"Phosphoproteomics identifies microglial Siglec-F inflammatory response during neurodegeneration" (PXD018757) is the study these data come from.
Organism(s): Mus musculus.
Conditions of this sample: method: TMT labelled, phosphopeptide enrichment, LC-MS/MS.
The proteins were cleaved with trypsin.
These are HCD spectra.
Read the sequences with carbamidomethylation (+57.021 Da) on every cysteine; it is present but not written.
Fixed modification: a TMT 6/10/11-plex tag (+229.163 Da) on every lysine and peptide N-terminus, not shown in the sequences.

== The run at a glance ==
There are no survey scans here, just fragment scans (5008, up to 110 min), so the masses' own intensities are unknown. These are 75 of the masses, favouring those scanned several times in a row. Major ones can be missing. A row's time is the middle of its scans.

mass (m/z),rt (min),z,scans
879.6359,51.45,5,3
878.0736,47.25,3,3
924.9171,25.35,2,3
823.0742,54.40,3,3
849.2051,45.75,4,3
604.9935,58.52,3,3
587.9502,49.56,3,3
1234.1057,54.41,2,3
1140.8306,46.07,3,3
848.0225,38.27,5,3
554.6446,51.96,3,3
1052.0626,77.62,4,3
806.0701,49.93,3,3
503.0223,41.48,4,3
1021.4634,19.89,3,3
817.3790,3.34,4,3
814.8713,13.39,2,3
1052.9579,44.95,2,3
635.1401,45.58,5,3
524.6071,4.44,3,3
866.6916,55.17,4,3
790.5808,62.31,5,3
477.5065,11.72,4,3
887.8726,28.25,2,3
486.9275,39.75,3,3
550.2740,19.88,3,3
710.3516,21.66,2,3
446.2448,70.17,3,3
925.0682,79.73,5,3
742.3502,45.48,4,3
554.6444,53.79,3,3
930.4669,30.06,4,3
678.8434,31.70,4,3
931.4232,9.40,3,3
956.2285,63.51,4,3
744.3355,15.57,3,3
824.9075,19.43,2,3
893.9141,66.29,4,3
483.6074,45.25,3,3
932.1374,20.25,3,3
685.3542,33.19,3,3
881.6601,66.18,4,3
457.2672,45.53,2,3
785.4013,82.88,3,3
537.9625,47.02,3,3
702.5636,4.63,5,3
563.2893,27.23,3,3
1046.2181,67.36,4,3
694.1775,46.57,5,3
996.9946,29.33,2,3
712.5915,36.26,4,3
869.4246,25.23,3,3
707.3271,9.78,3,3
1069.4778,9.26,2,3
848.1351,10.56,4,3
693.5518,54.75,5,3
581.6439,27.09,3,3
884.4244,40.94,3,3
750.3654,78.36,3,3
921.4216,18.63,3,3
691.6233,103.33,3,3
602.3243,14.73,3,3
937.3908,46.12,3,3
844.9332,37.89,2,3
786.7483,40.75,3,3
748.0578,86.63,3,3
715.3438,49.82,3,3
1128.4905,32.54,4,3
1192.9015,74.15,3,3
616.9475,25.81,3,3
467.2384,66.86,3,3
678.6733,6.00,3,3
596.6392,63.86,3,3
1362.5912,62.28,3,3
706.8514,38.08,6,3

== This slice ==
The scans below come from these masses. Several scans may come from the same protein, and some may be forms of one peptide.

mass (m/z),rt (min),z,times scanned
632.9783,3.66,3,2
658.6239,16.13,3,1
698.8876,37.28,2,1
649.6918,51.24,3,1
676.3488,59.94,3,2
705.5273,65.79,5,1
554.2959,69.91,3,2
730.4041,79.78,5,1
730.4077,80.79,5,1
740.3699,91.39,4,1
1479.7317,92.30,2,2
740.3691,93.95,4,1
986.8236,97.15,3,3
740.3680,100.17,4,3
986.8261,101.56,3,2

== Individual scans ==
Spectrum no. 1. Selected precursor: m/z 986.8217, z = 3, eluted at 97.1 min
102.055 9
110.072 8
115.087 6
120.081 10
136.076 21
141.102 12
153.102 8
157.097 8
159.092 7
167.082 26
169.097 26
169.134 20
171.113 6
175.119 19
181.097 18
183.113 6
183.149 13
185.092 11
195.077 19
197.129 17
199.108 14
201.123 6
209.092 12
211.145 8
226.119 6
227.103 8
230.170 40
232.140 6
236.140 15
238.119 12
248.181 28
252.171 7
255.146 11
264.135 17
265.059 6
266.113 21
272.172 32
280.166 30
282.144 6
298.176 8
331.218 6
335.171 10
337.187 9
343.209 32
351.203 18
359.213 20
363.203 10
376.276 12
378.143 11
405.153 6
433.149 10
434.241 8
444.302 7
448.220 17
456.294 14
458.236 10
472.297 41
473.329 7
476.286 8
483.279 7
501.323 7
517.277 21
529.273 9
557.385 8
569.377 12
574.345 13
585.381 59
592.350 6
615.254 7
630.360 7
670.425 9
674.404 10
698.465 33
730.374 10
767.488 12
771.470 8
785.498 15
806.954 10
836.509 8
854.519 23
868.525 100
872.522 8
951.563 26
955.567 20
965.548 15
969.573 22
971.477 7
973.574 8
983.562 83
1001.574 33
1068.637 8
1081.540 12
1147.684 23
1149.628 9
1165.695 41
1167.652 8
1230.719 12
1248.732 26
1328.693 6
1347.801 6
Identified fragments: 102.06 is E immonium, 141.10 is PA-CO internal, 169.10 is PA internal, 169.13 is PV-CO internal, 171.11 is AV internal, 175.12 is y1, 181.10 is TP-H2O internal, 183.11 is LS-H2O internal, 197.13 is PV internal, 199.11 is TP internal, 201.12 is LS internal, 209.09 is EP-H2O internal, 227.10 is EP internal, 230.17 is whole tag, 255.15 is y2-NH3, 265.06 is PS(ph) internal, 272.17 is y2, 280.17 is PVT-H2O internal, 298.18 is PVT internal, 331.22 is a1, 343.21 is y3, 359.21 is b1, 378.14 is VT(ph)P internal, 433.15 is PS(ph)PA internal, 444.30 is a2, 456.29 is y4, 472.30 is b2, 476.29 is y9-H2O²⁺, 557.39 is a3, 569.38 is y5, 574.35 is y11-H2O²⁺, 585.38 is b3, 670.43 is y6, 674.40 is y13-H3PO4²⁺, 698.47 is b4, 767.49 is b5-H2O, 771.47 is y7, 785.50 is b5, 854.52 is b6-H3PO4, 868.53 is y8, 951.56 is y9-H2O, 969.57 is y9, 983.56 is b7-H3PO4, 1068.64 is y10, 1081.54 is b7, 1147.68 is y11-H2O, 1165.70 is y11, 1248.73 is y12-H3PO4, 1328.69 is y12-H2O, 1347.80 is y13-H3PO4
Sequence: ELILSS(ph)EPS(ph)PAVT(ph)PVTPTTLIAPR
Probability correct: 35%
Source protein: Sorting nexin-2 (Snx2, Q9CWK8), if the peptide is right

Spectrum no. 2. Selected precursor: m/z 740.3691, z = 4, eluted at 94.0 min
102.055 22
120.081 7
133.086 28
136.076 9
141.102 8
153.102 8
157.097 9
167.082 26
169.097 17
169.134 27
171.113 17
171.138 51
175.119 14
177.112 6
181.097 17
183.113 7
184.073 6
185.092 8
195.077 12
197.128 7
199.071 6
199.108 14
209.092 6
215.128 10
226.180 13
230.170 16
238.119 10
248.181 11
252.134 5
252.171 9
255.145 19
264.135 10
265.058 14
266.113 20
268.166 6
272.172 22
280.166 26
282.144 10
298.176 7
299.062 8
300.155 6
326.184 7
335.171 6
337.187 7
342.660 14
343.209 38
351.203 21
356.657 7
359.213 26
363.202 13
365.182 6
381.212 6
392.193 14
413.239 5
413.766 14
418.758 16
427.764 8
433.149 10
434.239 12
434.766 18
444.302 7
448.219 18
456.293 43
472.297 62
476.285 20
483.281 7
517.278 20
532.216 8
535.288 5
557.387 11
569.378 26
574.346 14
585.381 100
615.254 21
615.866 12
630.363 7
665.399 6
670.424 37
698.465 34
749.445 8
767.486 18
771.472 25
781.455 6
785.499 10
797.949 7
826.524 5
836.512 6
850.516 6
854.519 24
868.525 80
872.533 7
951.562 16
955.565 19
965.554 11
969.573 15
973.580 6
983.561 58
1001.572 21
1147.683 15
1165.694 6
Identified fragments: 102.06 is E immonium, 141.10 is PA-CO internal, 169.10 is PA internal, 169.13 is PV-CO internal, 171.11 is AV internal, 175.12 is y1, 181.10 is PT-H2O internal, 197.13 is PV internal, 199.11 is PT internal, 230.17 is whole tag, 255.15 is y2-NH3, 265.06 is PS(ph) internal, 268.17 is PAV internal, 272.17 is y2, 282.14 is PTT-H2O internal, 300.16 is PTT internal, 326.18 is y3-NH3, 343.21 is y3, 359.21 is b1, 413.24 is PTTL internal, 433.15 is PS(ph)PA internal, 434.77 is y8²⁺, 444.30 is a2, 456.29 is y4, 472.30 is b2, 476.29 is y9-H3PO4²⁺, 532.22 is PS(ph)PAV internal, 557.39 is a3, 569.38 is y5, 574.35 is y11-H3PO4²⁺, 585.38 is b3, 670.42 is y6, 698.47 is b4, 767.49 is b5-H2O, 771.47 is y7, 785.50 is b5, 850.52 is y8-H2O, 854.52 is b6-H2O, 868.53 is y8, 872.53 is b6, 951.56 is y9-H3PO4, 973.58 is a7, 983.56 is b7-H2O, 1001.57 is b7, 1147.68 is y11-H3PO4
Sequence: ELILSSEPS(ph)PAVT(ph)PVT(ph)PTTLIAPR
Probability correct: 95%
Source protein: Sorting nexin-2 (Snx2, Q9CWK8)

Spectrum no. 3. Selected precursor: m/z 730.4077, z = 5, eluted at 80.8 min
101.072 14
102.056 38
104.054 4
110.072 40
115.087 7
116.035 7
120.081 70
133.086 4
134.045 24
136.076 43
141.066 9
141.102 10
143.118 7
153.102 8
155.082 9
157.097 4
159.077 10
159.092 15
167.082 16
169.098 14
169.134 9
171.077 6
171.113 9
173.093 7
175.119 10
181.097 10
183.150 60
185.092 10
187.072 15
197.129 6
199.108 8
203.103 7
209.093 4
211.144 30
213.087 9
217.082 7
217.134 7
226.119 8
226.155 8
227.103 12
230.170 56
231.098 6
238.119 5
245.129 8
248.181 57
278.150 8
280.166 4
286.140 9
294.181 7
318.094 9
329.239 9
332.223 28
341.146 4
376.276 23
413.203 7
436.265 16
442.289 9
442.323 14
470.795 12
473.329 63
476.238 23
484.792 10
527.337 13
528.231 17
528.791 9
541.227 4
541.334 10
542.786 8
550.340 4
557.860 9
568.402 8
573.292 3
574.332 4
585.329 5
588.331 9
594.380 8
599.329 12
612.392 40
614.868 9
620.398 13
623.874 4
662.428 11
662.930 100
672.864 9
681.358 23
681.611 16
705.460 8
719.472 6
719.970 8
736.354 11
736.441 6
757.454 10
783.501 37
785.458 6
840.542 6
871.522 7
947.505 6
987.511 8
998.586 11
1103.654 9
Identified fragments: 110.07 is H immonium, 120.08 is F immonium, 230.17 is whole tag, 286.14 is DIG internal, 318.09 is SDD internal, 329.24 is b1, 376.28 is y1, 413.20 is PISD internal, 442.29 is y7³⁺, 442.32 is b2, 473.33 is y2, 528.23 is PISDD internal, 557.86 is y5²⁺, 568.40 is PIK internal, 612.39 is b4-H3PO4, 620.40 is y3, 662.93 is y7²⁺, 705.46 is PIKH internal, 719.47 is y8²⁺, 719.97 is y8²⁺ 13C, 757.45 is y4, 783.50 is y10²⁺, 987.51 is b7-H3PO4, 998.59 is y14²⁺, 1103.65 is y16²⁺
Sequence: VIST(ph)PPT(ph)PIFPISDDIGAIPIKHFPK
Probability correct: 85%
Other candidates: VIS(ph)TPPT(ph)PIFPISDDIGAIPIKHFPK (confidence 15%)
Same sequence; the site is what is uncertain.
Source protein: Receptor-type tyrosine-protein phosphatase zeta (Ptprz1, B9EKR1)

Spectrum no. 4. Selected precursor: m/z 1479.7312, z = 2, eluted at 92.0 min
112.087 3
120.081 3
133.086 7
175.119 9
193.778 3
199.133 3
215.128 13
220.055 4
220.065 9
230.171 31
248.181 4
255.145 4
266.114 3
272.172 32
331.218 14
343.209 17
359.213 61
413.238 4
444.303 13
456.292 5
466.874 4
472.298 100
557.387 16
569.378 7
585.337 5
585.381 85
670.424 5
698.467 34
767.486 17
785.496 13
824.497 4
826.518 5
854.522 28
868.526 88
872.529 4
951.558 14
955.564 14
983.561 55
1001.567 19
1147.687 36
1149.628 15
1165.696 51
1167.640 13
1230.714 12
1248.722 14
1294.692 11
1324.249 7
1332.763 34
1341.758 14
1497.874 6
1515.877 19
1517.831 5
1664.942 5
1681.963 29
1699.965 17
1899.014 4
The same neutral mass as scan 2, at another charge, but 2 min earlier. Shared peaks include scan 2's b7, y1, y2, y3, y4, y5, y6 and y8.
Identified fragments: 112.09 is R-NH3 immonium, 175.12 is y1, 230.17 is whole tag, 255.15 is y2-NH3, 272.17 is y2, 331.22 is a1, 343.21 is y3, 359.21 is b1, 413.24 is PTTL internal, 444.30 is a2, 456.29 is y4, 472.30 is b2, 557.39 is a3, 569.38 is y5, 585.38 is b3, 670.42 is y6, 698.47 is b4, 767.49 is b5-H2O, 785.50 is b5, 854.52 is b6-H2O, 868.53 is y8, 872.53 is b6, 951.56 is y9-H3PO4, 983.56 is b7-H2O, 1001.57 is b7, 1147.69 is y11-H3PO4, 1167.64 is b9-H3PO4
Sequence: ELILSSEPS(ph)PAVT(ph)PVT(ph)PTTLIAPR
Probability correct: 95%
Source protein: Sorting nexin-2 (Snx2, Q9CWK8)

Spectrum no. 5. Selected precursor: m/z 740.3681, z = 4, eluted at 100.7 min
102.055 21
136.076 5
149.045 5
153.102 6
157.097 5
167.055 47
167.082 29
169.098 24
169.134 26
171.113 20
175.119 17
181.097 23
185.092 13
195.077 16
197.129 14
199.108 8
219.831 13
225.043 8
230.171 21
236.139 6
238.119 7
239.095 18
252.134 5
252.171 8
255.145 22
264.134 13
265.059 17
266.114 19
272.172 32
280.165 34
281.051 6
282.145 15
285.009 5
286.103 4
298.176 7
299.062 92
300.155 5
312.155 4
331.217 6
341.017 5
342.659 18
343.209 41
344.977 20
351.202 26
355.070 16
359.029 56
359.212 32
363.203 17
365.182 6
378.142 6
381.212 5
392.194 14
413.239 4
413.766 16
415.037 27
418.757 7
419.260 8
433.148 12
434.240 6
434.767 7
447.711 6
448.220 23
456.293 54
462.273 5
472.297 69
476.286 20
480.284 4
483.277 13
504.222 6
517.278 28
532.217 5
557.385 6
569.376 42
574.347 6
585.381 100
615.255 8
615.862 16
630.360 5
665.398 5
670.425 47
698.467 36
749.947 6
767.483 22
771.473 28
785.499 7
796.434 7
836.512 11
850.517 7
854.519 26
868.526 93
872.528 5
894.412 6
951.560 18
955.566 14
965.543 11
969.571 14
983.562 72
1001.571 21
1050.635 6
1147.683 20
Same precursor as scan 2, but 7 min later. Recurring here: that scan's y2, y3, y4, y5, y6, y7, y8 and y8²⁺.
Identified fragments: 102.06 is E immonium, 169.10 is PA internal, 169.13 is PV-CO internal, 171.11 is AV internal, 175.12 is y1, 181.10 is PT-H2O internal, 197.13 is PV internal, 199.11 is PT internal, 230.17 is whole tag, 255.15 is y2-NH3, 265.06 is PS(ph) internal, 272.17 is y2, 282.15 is PTT-H2O internal, 300.16 is PTT internal, 331.22 is a1, 343.21 is y3, 359.21 is b1, 378.14 is VT(ph)P internal, 413.24 is PTTL internal, 433.15 is PS(ph)PA internal, 434.77 is y8²⁺, 456.29 is y4, 472.30 is b2, 476.29 is y9-H3PO4²⁺, 532.22 is PS(ph)PAV internal, 557.39 is a3, 569.38 is y5, 574.35 is y11-H3PO4²⁺, 585.38 is b3, 670.43 is y6, 698.47 is b4, 767.48 is b5-H2O, 771.47 is y7, 785.50 is b5, 850.52 is y8-H2O, 854.52 is b6-H2O, 868.53 is y8, 872.53 is b6, 951.56 is y9-H3PO4, 983.56 is b7-H2O, 1001.57 is b7, 1050.64 is y10-H3PO4, 1147.68 is y11-H3PO4
Sequence: ELILSSEPS(ph)PAVT(ph)PVT(ph)PTTLIAPR
Probability correct: 90%
Source protein: Sorting nexin-2 (Snx2, Q9CWK8)

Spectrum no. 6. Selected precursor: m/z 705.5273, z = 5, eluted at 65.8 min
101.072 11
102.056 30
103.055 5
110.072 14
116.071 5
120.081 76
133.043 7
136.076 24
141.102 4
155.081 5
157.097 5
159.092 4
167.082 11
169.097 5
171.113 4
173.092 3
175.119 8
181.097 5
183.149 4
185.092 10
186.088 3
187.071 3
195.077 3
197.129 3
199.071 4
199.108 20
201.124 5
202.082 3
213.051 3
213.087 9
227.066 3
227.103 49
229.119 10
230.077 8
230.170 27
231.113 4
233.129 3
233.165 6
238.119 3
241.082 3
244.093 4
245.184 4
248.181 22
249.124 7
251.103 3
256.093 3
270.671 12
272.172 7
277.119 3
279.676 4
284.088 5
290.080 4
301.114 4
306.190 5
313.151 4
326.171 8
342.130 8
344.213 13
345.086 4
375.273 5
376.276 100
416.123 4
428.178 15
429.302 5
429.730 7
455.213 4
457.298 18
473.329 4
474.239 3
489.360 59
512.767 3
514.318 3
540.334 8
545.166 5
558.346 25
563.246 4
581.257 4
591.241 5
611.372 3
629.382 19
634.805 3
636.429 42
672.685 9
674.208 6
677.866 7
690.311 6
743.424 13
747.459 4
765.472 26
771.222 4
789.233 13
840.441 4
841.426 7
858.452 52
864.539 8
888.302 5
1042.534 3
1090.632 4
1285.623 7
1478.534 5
Identified fragments: 101.07 is Q immonium, 102.06 is E immonium, 120.08 is F immonium, 133.04 is C(cam) immonium, 136.08 is Y immonium, 155.08 is TA-H2O internal, 157.10 is PS-CO internal, 167.08 is PS-H2O internal, 171.11 is VA internal, 173.09 is TA internal, 185.09 is PS internal, 186.09 is AN internal, 199.11 is PE-CO internal, 201.12 is EV-CO internal, 202.08 is ND-CO internal, 213.09 is DP internal, 227.10 is PE internal, 229.12 is EV internal, 230.08 is ND internal, 230.17 is whole tag, 244.09 is QD internal, 245.18 is y2²⁺, 249.12 is EF-CO internal, 277.12 is EF internal, 290.08 is CE internal, 301.11 is AND internal, 313.15 is PSQ internal, 326.17 is PEV internal, 342.13 is EDP internal, 344.21 is b1, 376.28 is y1, 428.18 is DPSQ internal, 429.30 is a2, 455.21 is PEVE internal, 457.30 is b2, 489.36 is y2, 540.33 is b3-H2O, 558.35 is b3, 591.24 is PSQDY internal, 611.37 is b4-H2O, 629.38 is b4, 636.43 is y3, 690.31 is PSQDYV internal, 743.42 is b5, 747.46 is y4-H2O, 765.47 is y4, 840.44 is b6-H2O, 841.43 is b6-NH3, 858.45 is b6, 864.54 is y5, 1042.53 is b8, 1090.63 is y7, 1285.62 is b10
Sequence: NLTANDPSQDYVAS(ph)DCEEDPEVEFLK
Probability correct: 70%
Other candidates: NLTANDPSQDY(ph)VASDCEEDPEVEFLK (confidence 20%); NLTANDPS(ph)QDYVASDCEEDPEVEFLK (confidence 5%)
Same sequence; the site is what is uncertain.
Source protein: Corepressor interacting with RBPJ 1 (Cir1, Q9DA19)

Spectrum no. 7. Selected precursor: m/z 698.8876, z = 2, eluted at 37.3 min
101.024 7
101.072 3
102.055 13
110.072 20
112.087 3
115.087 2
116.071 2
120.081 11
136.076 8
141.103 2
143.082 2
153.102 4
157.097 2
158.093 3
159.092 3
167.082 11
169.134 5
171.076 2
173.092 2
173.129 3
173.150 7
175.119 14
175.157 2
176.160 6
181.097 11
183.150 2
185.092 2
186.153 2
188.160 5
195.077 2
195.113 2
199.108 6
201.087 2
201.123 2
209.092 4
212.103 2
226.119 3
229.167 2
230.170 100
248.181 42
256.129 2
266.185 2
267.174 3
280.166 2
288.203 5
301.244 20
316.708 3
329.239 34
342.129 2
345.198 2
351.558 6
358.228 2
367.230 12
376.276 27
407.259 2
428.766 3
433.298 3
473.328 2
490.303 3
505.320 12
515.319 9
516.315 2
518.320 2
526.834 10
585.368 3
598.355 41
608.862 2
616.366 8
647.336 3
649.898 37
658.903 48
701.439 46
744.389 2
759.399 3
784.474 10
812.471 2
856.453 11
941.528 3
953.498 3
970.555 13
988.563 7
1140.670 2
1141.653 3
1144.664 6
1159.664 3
Identified fragments: 102.06 is E immonium, 159.09 is W immonium, 230.17 is whole tag, 301.24 is a1, 329.24 is b1, 376.28 is y1, 505.32 is y2, 515.32 is b2, 598.36 is b3-H3PO4, 649.90 is precursor-H3PO4²⁺, 701.44 is y4, 784.47 is y5-H3PO4, 970.56 is y6-H3PO4
Sequence: VWT(ph)PVEK
Probability correct: 99%
Source protein: Protein FAM53B (Fam53b, Q8BGR5)

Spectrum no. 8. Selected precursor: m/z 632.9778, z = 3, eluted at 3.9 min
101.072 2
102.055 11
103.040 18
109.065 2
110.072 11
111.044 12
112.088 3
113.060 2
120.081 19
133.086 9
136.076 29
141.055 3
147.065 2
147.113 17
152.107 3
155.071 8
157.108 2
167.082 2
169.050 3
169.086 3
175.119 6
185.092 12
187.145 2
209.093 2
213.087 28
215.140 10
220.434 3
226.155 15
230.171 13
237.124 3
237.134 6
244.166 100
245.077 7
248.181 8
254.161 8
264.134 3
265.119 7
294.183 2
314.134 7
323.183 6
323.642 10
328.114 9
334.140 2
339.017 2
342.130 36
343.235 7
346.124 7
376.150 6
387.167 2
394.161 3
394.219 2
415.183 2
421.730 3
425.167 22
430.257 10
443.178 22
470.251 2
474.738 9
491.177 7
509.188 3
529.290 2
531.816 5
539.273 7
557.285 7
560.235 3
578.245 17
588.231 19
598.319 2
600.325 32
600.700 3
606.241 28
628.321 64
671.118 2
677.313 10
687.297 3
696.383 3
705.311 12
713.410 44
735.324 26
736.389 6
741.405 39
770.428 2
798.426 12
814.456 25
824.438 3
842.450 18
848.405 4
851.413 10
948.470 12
Identified fragments: no assignments
Sequence: unassigned

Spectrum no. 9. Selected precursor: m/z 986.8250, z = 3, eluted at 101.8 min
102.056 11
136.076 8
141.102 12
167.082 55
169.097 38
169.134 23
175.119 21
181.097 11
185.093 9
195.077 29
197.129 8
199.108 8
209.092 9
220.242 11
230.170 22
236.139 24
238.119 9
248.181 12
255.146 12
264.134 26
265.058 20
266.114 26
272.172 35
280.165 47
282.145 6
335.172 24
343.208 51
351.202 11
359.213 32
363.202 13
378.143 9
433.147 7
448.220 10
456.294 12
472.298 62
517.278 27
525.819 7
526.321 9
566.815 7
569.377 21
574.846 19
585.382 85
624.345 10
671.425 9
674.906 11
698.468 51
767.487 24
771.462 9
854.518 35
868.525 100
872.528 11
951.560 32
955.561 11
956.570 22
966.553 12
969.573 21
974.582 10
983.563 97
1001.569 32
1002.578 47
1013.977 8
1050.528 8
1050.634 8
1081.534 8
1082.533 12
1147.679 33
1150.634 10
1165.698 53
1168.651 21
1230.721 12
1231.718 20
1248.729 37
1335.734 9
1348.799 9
Identified fragments: 102.06 is E immonium, 141.10 is PA-CO internal, 169.10 is PA internal, 169.13 is PV-CO internal, 175.12 is y1, 181.10 is PT-H2O internal, 197.13 is PV internal, 199.11 is PT internal, 230.17 is whole tag, 255.15 is y2-NH3, 265.06 is PS(ph) internal, 272.17 is y2, 343.21 is y3, 359.21 is b1, 378.14 is VT(ph)P internal, 433.15 is PS(ph)PA internal, 456.29 is y4, 472.30 is b2, 525.82 is y10-H3PO4²⁺, 526.32 is PTTLI internal, 569.38 is y5, 585.38 is b3, 698.47 is b4, 767.49 is b5-H2O, 854.52 is b6-H2O, 868.53 is y8, 872.53 is b6, 951.56 is y9-H3PO4, 983.56 is b7-H2O, 1001.57 is b7, 1050.63 is y10-H3PO4, 1147.68 is y11-H3PO4, 1335.73 is b11-H3PO4
Sequence: ELILSSEPS(ph)PAVT(ph)PVT(ph)PTTLIAPR
Probability correct: 35%
Other candidates: ELILS(ph)SEPS(ph)PAVT(ph)PVTPTTLIAPR (confidence 25%); ELILSS(ph)EPS(ph)PAVT(ph)PVTPTTLIAPR (confidence 10%); ELILS(ph)SEPS(ph)PAVTPVT(ph)PTTLIAPR (confidence 5%)
Same sequence; the site is what is uncertain.
Source protein: Sorting nexin-2 (Snx2, Q9CWK8), if the peptide is right

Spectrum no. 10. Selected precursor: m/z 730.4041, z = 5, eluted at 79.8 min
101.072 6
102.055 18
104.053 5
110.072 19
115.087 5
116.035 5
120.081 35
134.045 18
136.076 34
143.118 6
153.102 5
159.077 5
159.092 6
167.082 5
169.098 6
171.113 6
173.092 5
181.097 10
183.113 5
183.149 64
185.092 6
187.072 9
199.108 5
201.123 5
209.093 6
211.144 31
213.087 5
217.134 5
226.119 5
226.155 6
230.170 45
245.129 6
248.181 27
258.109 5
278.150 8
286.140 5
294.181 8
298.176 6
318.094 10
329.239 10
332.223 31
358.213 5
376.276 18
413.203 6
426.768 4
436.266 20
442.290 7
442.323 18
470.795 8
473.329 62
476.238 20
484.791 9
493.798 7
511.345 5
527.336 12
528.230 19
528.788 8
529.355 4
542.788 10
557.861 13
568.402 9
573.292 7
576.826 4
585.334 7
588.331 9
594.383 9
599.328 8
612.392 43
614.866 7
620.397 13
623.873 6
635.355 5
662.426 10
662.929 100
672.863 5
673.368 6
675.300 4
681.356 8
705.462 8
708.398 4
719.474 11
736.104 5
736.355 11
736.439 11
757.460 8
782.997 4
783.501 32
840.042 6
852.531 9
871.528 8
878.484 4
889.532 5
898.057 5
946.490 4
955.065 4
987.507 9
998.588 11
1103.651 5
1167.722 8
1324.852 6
The same precursor as scan 3. Recurring here: scan 3's y4, y5²⁺, y7²⁺, y7³⁺, y8²⁺, y10²⁺, y14²⁺ and y16²⁺.
Identified fragments: 110.07 is H immonium, 120.08 is F immonium, 230.17 is whole tag, 286.14 is DIG internal, 298.18 is PIS internal, 318.09 is SDD internal, 329.24 is b1, 358.21 is PIF internal, 376.28 is y1, 413.20 is PISD internal, 442.29 is y7³⁺, 442.32 is b2, 473.33 is y2, 511.35 is b3-H2O, 528.23 is PISDD internal, 529.36 is b3, 557.86 is y5²⁺, 568.40 is PIK internal, 612.39 is b4-H3PO4, 620.40 is y3, 662.93 is y7²⁺, 705.46 is PIKH internal, 719.47 is y8²⁺, 736.10 is y16³⁺, 736.44 is y16³⁺ 13C, 757.46 is y4, 783.50 is y10²⁺, 840.04 is y11²⁺, 852.53 is PIKHF internal, 955.07 is y13²⁺, 987.51 is b7-H3PO4, 998.59 is y14²⁺, 1103.65 is y16²⁺, 1324.85 is y7
Sequence: VIST(ph)PPT(ph)PIFPISDDIGAIPIKHFPK
Probability correct: 95%
Source protein: Receptor-type tyrosine-protein phosphatase zeta (Ptprz1, B9EKR1)

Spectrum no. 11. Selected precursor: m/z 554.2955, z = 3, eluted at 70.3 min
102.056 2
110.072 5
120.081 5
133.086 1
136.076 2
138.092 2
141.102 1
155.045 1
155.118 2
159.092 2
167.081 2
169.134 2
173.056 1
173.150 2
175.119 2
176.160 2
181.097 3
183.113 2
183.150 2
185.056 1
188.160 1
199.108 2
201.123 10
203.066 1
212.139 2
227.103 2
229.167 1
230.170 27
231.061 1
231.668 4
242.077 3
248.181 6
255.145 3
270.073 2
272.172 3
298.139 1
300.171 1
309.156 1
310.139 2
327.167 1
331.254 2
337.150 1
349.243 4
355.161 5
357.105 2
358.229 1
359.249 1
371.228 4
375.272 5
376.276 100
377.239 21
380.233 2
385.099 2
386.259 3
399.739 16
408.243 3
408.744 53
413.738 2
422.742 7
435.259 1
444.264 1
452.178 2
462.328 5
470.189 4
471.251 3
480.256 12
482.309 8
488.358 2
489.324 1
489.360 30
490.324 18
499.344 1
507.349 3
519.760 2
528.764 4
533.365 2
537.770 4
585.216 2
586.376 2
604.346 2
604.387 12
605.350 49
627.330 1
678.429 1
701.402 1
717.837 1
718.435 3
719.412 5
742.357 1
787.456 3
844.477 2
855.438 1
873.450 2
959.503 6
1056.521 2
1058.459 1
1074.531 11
Identified fragments: 120.08 is F immonium, 173.06 is GD internal, 203.07 is DD-CO internal, 230.17 is whole tag, 231.06 is DD internal, 349.24 is a1, 359.25 is y1-NH3, 376.28 is y1, 377.24 is b1, 462.33 is a2, 489.36 is y2, 490.32 is b2, 519.76 is y7-H2O²⁺, 528.76 is y7²⁺, 586.38 is y3-H2O, 604.39 is y3, 605.35 is b3, 701.40 is y4-H2O, 718.44 is b4, 719.41 is y4, 787.46 is b5-H3PO4, 844.48 is b6-H3PO4, 959.50 is b7-H3PO4, 1056.52 is y7, 1074.53 is b8-H3PO4
Sequence: FIDLS(ph)GDDIK
Probability correct: 99%
Source protein: Synapse differentiation-inducing gene protein 1 (Syndig1, A2ANU3)

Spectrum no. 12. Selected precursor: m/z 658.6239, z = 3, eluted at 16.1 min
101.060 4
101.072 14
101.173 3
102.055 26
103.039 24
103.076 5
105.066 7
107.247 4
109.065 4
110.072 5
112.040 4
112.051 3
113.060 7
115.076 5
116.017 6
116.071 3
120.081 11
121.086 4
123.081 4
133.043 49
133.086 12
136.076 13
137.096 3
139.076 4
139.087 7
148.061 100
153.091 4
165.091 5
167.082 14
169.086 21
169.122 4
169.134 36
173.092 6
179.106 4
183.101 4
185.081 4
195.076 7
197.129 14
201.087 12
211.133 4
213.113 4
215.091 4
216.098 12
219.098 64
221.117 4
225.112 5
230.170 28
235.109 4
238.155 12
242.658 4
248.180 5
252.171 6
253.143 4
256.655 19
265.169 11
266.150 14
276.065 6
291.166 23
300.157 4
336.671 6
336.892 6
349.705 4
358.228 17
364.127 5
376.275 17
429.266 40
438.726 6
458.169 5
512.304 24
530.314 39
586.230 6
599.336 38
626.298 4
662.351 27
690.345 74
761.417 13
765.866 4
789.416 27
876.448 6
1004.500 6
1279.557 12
Identified fragments: 101.07 is Q immonium, 102.06 is E immonium, 133.04 is C(cam) immonium, 148.06 is y1, 201.09 is y2-H2O, 219.10 is y2, 230.17 is whole tag, 300.16 is y3-H2O, 358.23 is b2, 364.13 is S(ph)PV internal, 429.27 is b3, 512.30 is b4-H2O, 530.31 is b4, 662.35 is a5, 690.35 is b5, 761.42 is a6, 789.42 is b6, 876.45 is b7, 1004.50 is b8, 1279.56 is b10
Sequence: AGATCVSQCDLS(ph)PVAE
Probability correct: 99%
Source protein: Cytoplasmic tRNA 2-thiolation protein 1 (Ctu1, Q99J10)

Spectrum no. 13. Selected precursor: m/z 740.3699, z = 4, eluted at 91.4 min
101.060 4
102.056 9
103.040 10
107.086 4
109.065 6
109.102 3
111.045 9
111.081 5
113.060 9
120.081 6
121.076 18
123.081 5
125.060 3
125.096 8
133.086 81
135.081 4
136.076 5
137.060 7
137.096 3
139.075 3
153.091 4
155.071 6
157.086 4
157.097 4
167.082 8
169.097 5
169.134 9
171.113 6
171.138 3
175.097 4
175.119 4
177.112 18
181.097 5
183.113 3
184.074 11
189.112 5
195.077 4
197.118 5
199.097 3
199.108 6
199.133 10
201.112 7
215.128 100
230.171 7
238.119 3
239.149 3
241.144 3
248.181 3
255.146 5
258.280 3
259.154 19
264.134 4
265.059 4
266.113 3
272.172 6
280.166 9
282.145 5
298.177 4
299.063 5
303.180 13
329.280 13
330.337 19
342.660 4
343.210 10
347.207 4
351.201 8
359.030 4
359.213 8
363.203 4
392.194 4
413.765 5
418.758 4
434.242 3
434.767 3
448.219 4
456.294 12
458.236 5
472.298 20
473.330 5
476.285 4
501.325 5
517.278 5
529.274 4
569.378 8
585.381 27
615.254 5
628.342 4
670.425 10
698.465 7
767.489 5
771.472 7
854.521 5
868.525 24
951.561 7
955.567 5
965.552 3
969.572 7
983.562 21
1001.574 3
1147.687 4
The same neutral mass as scan 4, at another charge. Recurring here: that scan's b7, y1, y2, y3, y4, y5, y6 and y8.
Identified fragments: 102.06 is E immonium, 175.12 is y1, 230.17 is whole tag, 255.15 is y2-NH3, 272.17 is y2, 343.21 is y3, 359.21 is b1, 434.77 is y8²⁺, 456.29 is y4, 472.30 is b2, 476.29 is y9-H3PO4²⁺, 569.38 is y5, 585.38 is b3, 670.43 is y6, 698.47 is b4, 767.49 is b5-H2O, 771.47 is y7, 854.52 is b6-H2O, 868.53 is y8, 951.56 is y9-H3PO4, 983.56 is b7-H2O, 1001.57 is b7, 1147.69 is y11-H3PO4
Sequence: ELILSSEPS(ph)PAVT(ph)PVT(ph)PTTLIAPR
Probability correct: 75%
Other candidates: ELILS(ph)SEPSPAVT(ph)PVT(ph)PTTLIAPR (confidence 5%)
Same sequence; the site is what is uncertain.
Source protein: Sorting nexin-2 (Snx2, Q9CWK8), if the peptide is right

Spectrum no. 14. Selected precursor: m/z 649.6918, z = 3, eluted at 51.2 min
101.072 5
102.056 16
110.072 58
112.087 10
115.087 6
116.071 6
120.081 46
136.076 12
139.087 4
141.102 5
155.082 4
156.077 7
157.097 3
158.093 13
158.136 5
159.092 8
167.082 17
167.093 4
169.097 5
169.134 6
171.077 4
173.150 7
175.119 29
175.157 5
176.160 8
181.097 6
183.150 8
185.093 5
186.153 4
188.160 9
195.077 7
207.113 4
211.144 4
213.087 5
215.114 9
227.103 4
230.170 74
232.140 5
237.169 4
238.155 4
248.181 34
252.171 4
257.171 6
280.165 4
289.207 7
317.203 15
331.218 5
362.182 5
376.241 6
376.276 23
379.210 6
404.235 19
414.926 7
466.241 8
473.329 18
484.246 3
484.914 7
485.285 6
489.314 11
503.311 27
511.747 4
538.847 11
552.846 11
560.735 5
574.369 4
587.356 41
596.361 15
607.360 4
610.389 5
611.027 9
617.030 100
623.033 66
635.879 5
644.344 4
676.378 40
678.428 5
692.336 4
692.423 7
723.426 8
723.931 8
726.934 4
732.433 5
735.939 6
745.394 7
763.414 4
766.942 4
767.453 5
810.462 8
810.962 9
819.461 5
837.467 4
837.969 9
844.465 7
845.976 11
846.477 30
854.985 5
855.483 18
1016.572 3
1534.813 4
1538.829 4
Identified fragments: 112.09 is R-NH3 immonium, 120.08 is F immonium, 158.09 is y1-NH3, 175.12 is y1, 215.11 is y2-NH3, 230.17 is whole tag, 232.14 is y2, 289.21 is a1, 317.20 is b1, 362.18 is y3-NH3, 376.24 is a2, 379.21 is y3, 404.24 is b2, 466.24 is y4, 503.31 is b5²⁺, 552.85 is b6²⁺, 587.36 is b7-H3PO4²⁺, 617.03 is precursor-H3PO4³⁺, 635.88 is b8-H3PO4²⁺, 676.38 is y6, 692.42 is b9-H3PO4²⁺, 723.43 is y11-H3PO4²⁺, 723.93 is y11-H3PO4²⁺ 13C, 735.94 is b10-H3PO4²⁺, 745.39 is y7-H3PO4, 763.41 is y11-H2O²⁺, 766.94 is y12-H3PO4²⁺, 844.47 is y8-H3PO4
Sequence: SSPFKVS(ph)PLSFGR
Probability correct: 99%
Source protein: Caveolae-associated protein 2 (Cavin2, Q63918)

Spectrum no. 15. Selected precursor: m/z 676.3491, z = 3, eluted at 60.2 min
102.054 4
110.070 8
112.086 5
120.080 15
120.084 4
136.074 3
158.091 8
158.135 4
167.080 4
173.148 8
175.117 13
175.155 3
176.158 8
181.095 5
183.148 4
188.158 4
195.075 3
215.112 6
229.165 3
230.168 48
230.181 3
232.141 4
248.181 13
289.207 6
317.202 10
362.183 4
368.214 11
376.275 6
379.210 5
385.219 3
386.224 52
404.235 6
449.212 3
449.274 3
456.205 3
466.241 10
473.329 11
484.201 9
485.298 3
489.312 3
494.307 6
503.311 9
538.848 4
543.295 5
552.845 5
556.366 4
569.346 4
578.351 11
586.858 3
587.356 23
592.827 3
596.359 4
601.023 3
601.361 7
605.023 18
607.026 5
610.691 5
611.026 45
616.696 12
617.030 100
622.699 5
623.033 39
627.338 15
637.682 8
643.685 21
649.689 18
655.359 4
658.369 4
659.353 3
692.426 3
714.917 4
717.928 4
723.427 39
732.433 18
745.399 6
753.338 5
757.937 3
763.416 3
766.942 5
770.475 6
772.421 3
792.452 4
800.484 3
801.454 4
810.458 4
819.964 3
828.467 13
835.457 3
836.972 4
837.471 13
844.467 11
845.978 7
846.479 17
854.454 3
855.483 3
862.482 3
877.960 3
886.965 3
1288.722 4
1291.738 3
Relative to scan 14, this peptide measures about 79.97 Da heavier. Recurring here: that scan's b1, y1, y2, y3 and y4. Moved by the same mass, divided by the ion's charge: that scan's b2 to 484.20, b5²⁺ to 543.30, b6²⁺ to 592.83.
Identified fragments: 112.09 is R-NH3 immonium, 120.08 is F immonium, 158.09 is y1-NH3, 175.12 is y1, 215.11 is y2-NH3, 230.17 is whole tag, 232.14 is y2, 289.21 is a1, 317.20 is b1, 362.18 is y3-NH3, 379.21 is y3, 386.22 is b2-H3PO4, 449.21 is y4-NH3, 456.21 is a2, 466.24 is y4, 484.20 is b2, 494.31 is b5-H3PO4²⁺, 543.30 is b5²⁺, 592.83 is b6²⁺, 601.36 is y9-H3PO4²⁺, 627.34 is b7-H3PO4²⁺, 643.69 is precursor-H3PO4³⁺, 658.37 is y6-H2O, 659.35 is y6-NH3, 723.43 is y11-H3PO4²⁺, 745.40 is y7-H3PO4, 763.42 is y11-H2O²⁺, 772.42 is y11²⁺, 844.47 is y8-H3PO4
Sequence: SS(ph)PFKVS(ph)PLSFGR
Probability correct: 95%
Source protein: Caveolae-associated protein 2 (Cavin2, Q63918)

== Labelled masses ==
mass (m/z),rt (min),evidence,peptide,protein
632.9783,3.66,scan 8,unknown,-
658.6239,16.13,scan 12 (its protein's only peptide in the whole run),AGATCVSQCDLS(ph)PVAE,Ctu1 (rests on one peptide)
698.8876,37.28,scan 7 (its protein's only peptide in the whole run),VWT(ph)PVEK,Fam53b (rests on one peptide)
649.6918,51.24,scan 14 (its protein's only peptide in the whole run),SSPFKVS(ph)PLSFGR,Cavin2 (rests on one peptide)
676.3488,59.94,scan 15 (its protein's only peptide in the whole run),SS(ph)PFKVS(ph)PLSFGR,Cavin2 (rests on one peptide)
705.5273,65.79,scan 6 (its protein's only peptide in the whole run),NLTANDPSQDYVAS(ph)DCEEDPEVEFLK (site uncertain),Cir1 (rests on one peptide)
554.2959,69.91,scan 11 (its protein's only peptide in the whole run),FIDLS(ph)GDDIK,Syndig1 (rests on one peptide)
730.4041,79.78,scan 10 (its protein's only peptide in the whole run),VIST(ph)PPT(ph)PIFPISDDIGAIPIKHFPK,Ptprz1 (rests on one peptide)
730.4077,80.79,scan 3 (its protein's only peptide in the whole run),VIST(ph)PPT(ph)PIFPISDDIGAIPIKHFPK (site uncertain),Ptprz1 (rests on one peptide)
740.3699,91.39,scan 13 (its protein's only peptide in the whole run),ELILSSEPS(ph)PAVT(ph)PVT(ph)PTTLIAPR (uncertain),"Snx2, if the peptide is right (rests on one peptide)"
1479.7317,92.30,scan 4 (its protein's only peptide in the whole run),ELILSSEPS(ph)PAVT(ph)PVT(ph)PTTLIAPR,Snx2 (rests on one peptide)
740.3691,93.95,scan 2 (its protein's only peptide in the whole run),ELILSSEPS(ph)PAVT(ph)PVT(ph)PTTLIAPR,Snx2 (rests on one peptide)
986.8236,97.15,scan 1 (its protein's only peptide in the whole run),ELILSS(ph)EPS(ph)PAVT(ph)PVTPTTLIAPR (only a guess),"Snx2, if the peptide is right (rests on one peptide)"
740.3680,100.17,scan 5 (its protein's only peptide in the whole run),ELILSSEPS(ph)PAVT(ph)PVT(ph)PTTLIAPR,Snx2 (rests on one peptide)
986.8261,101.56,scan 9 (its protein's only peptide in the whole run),ELILSSEPS(ph)PAVT(ph)PVT(ph)PTTLIAPR (only a guess),"Snx2, if the peptide is right (rests on one peptide)"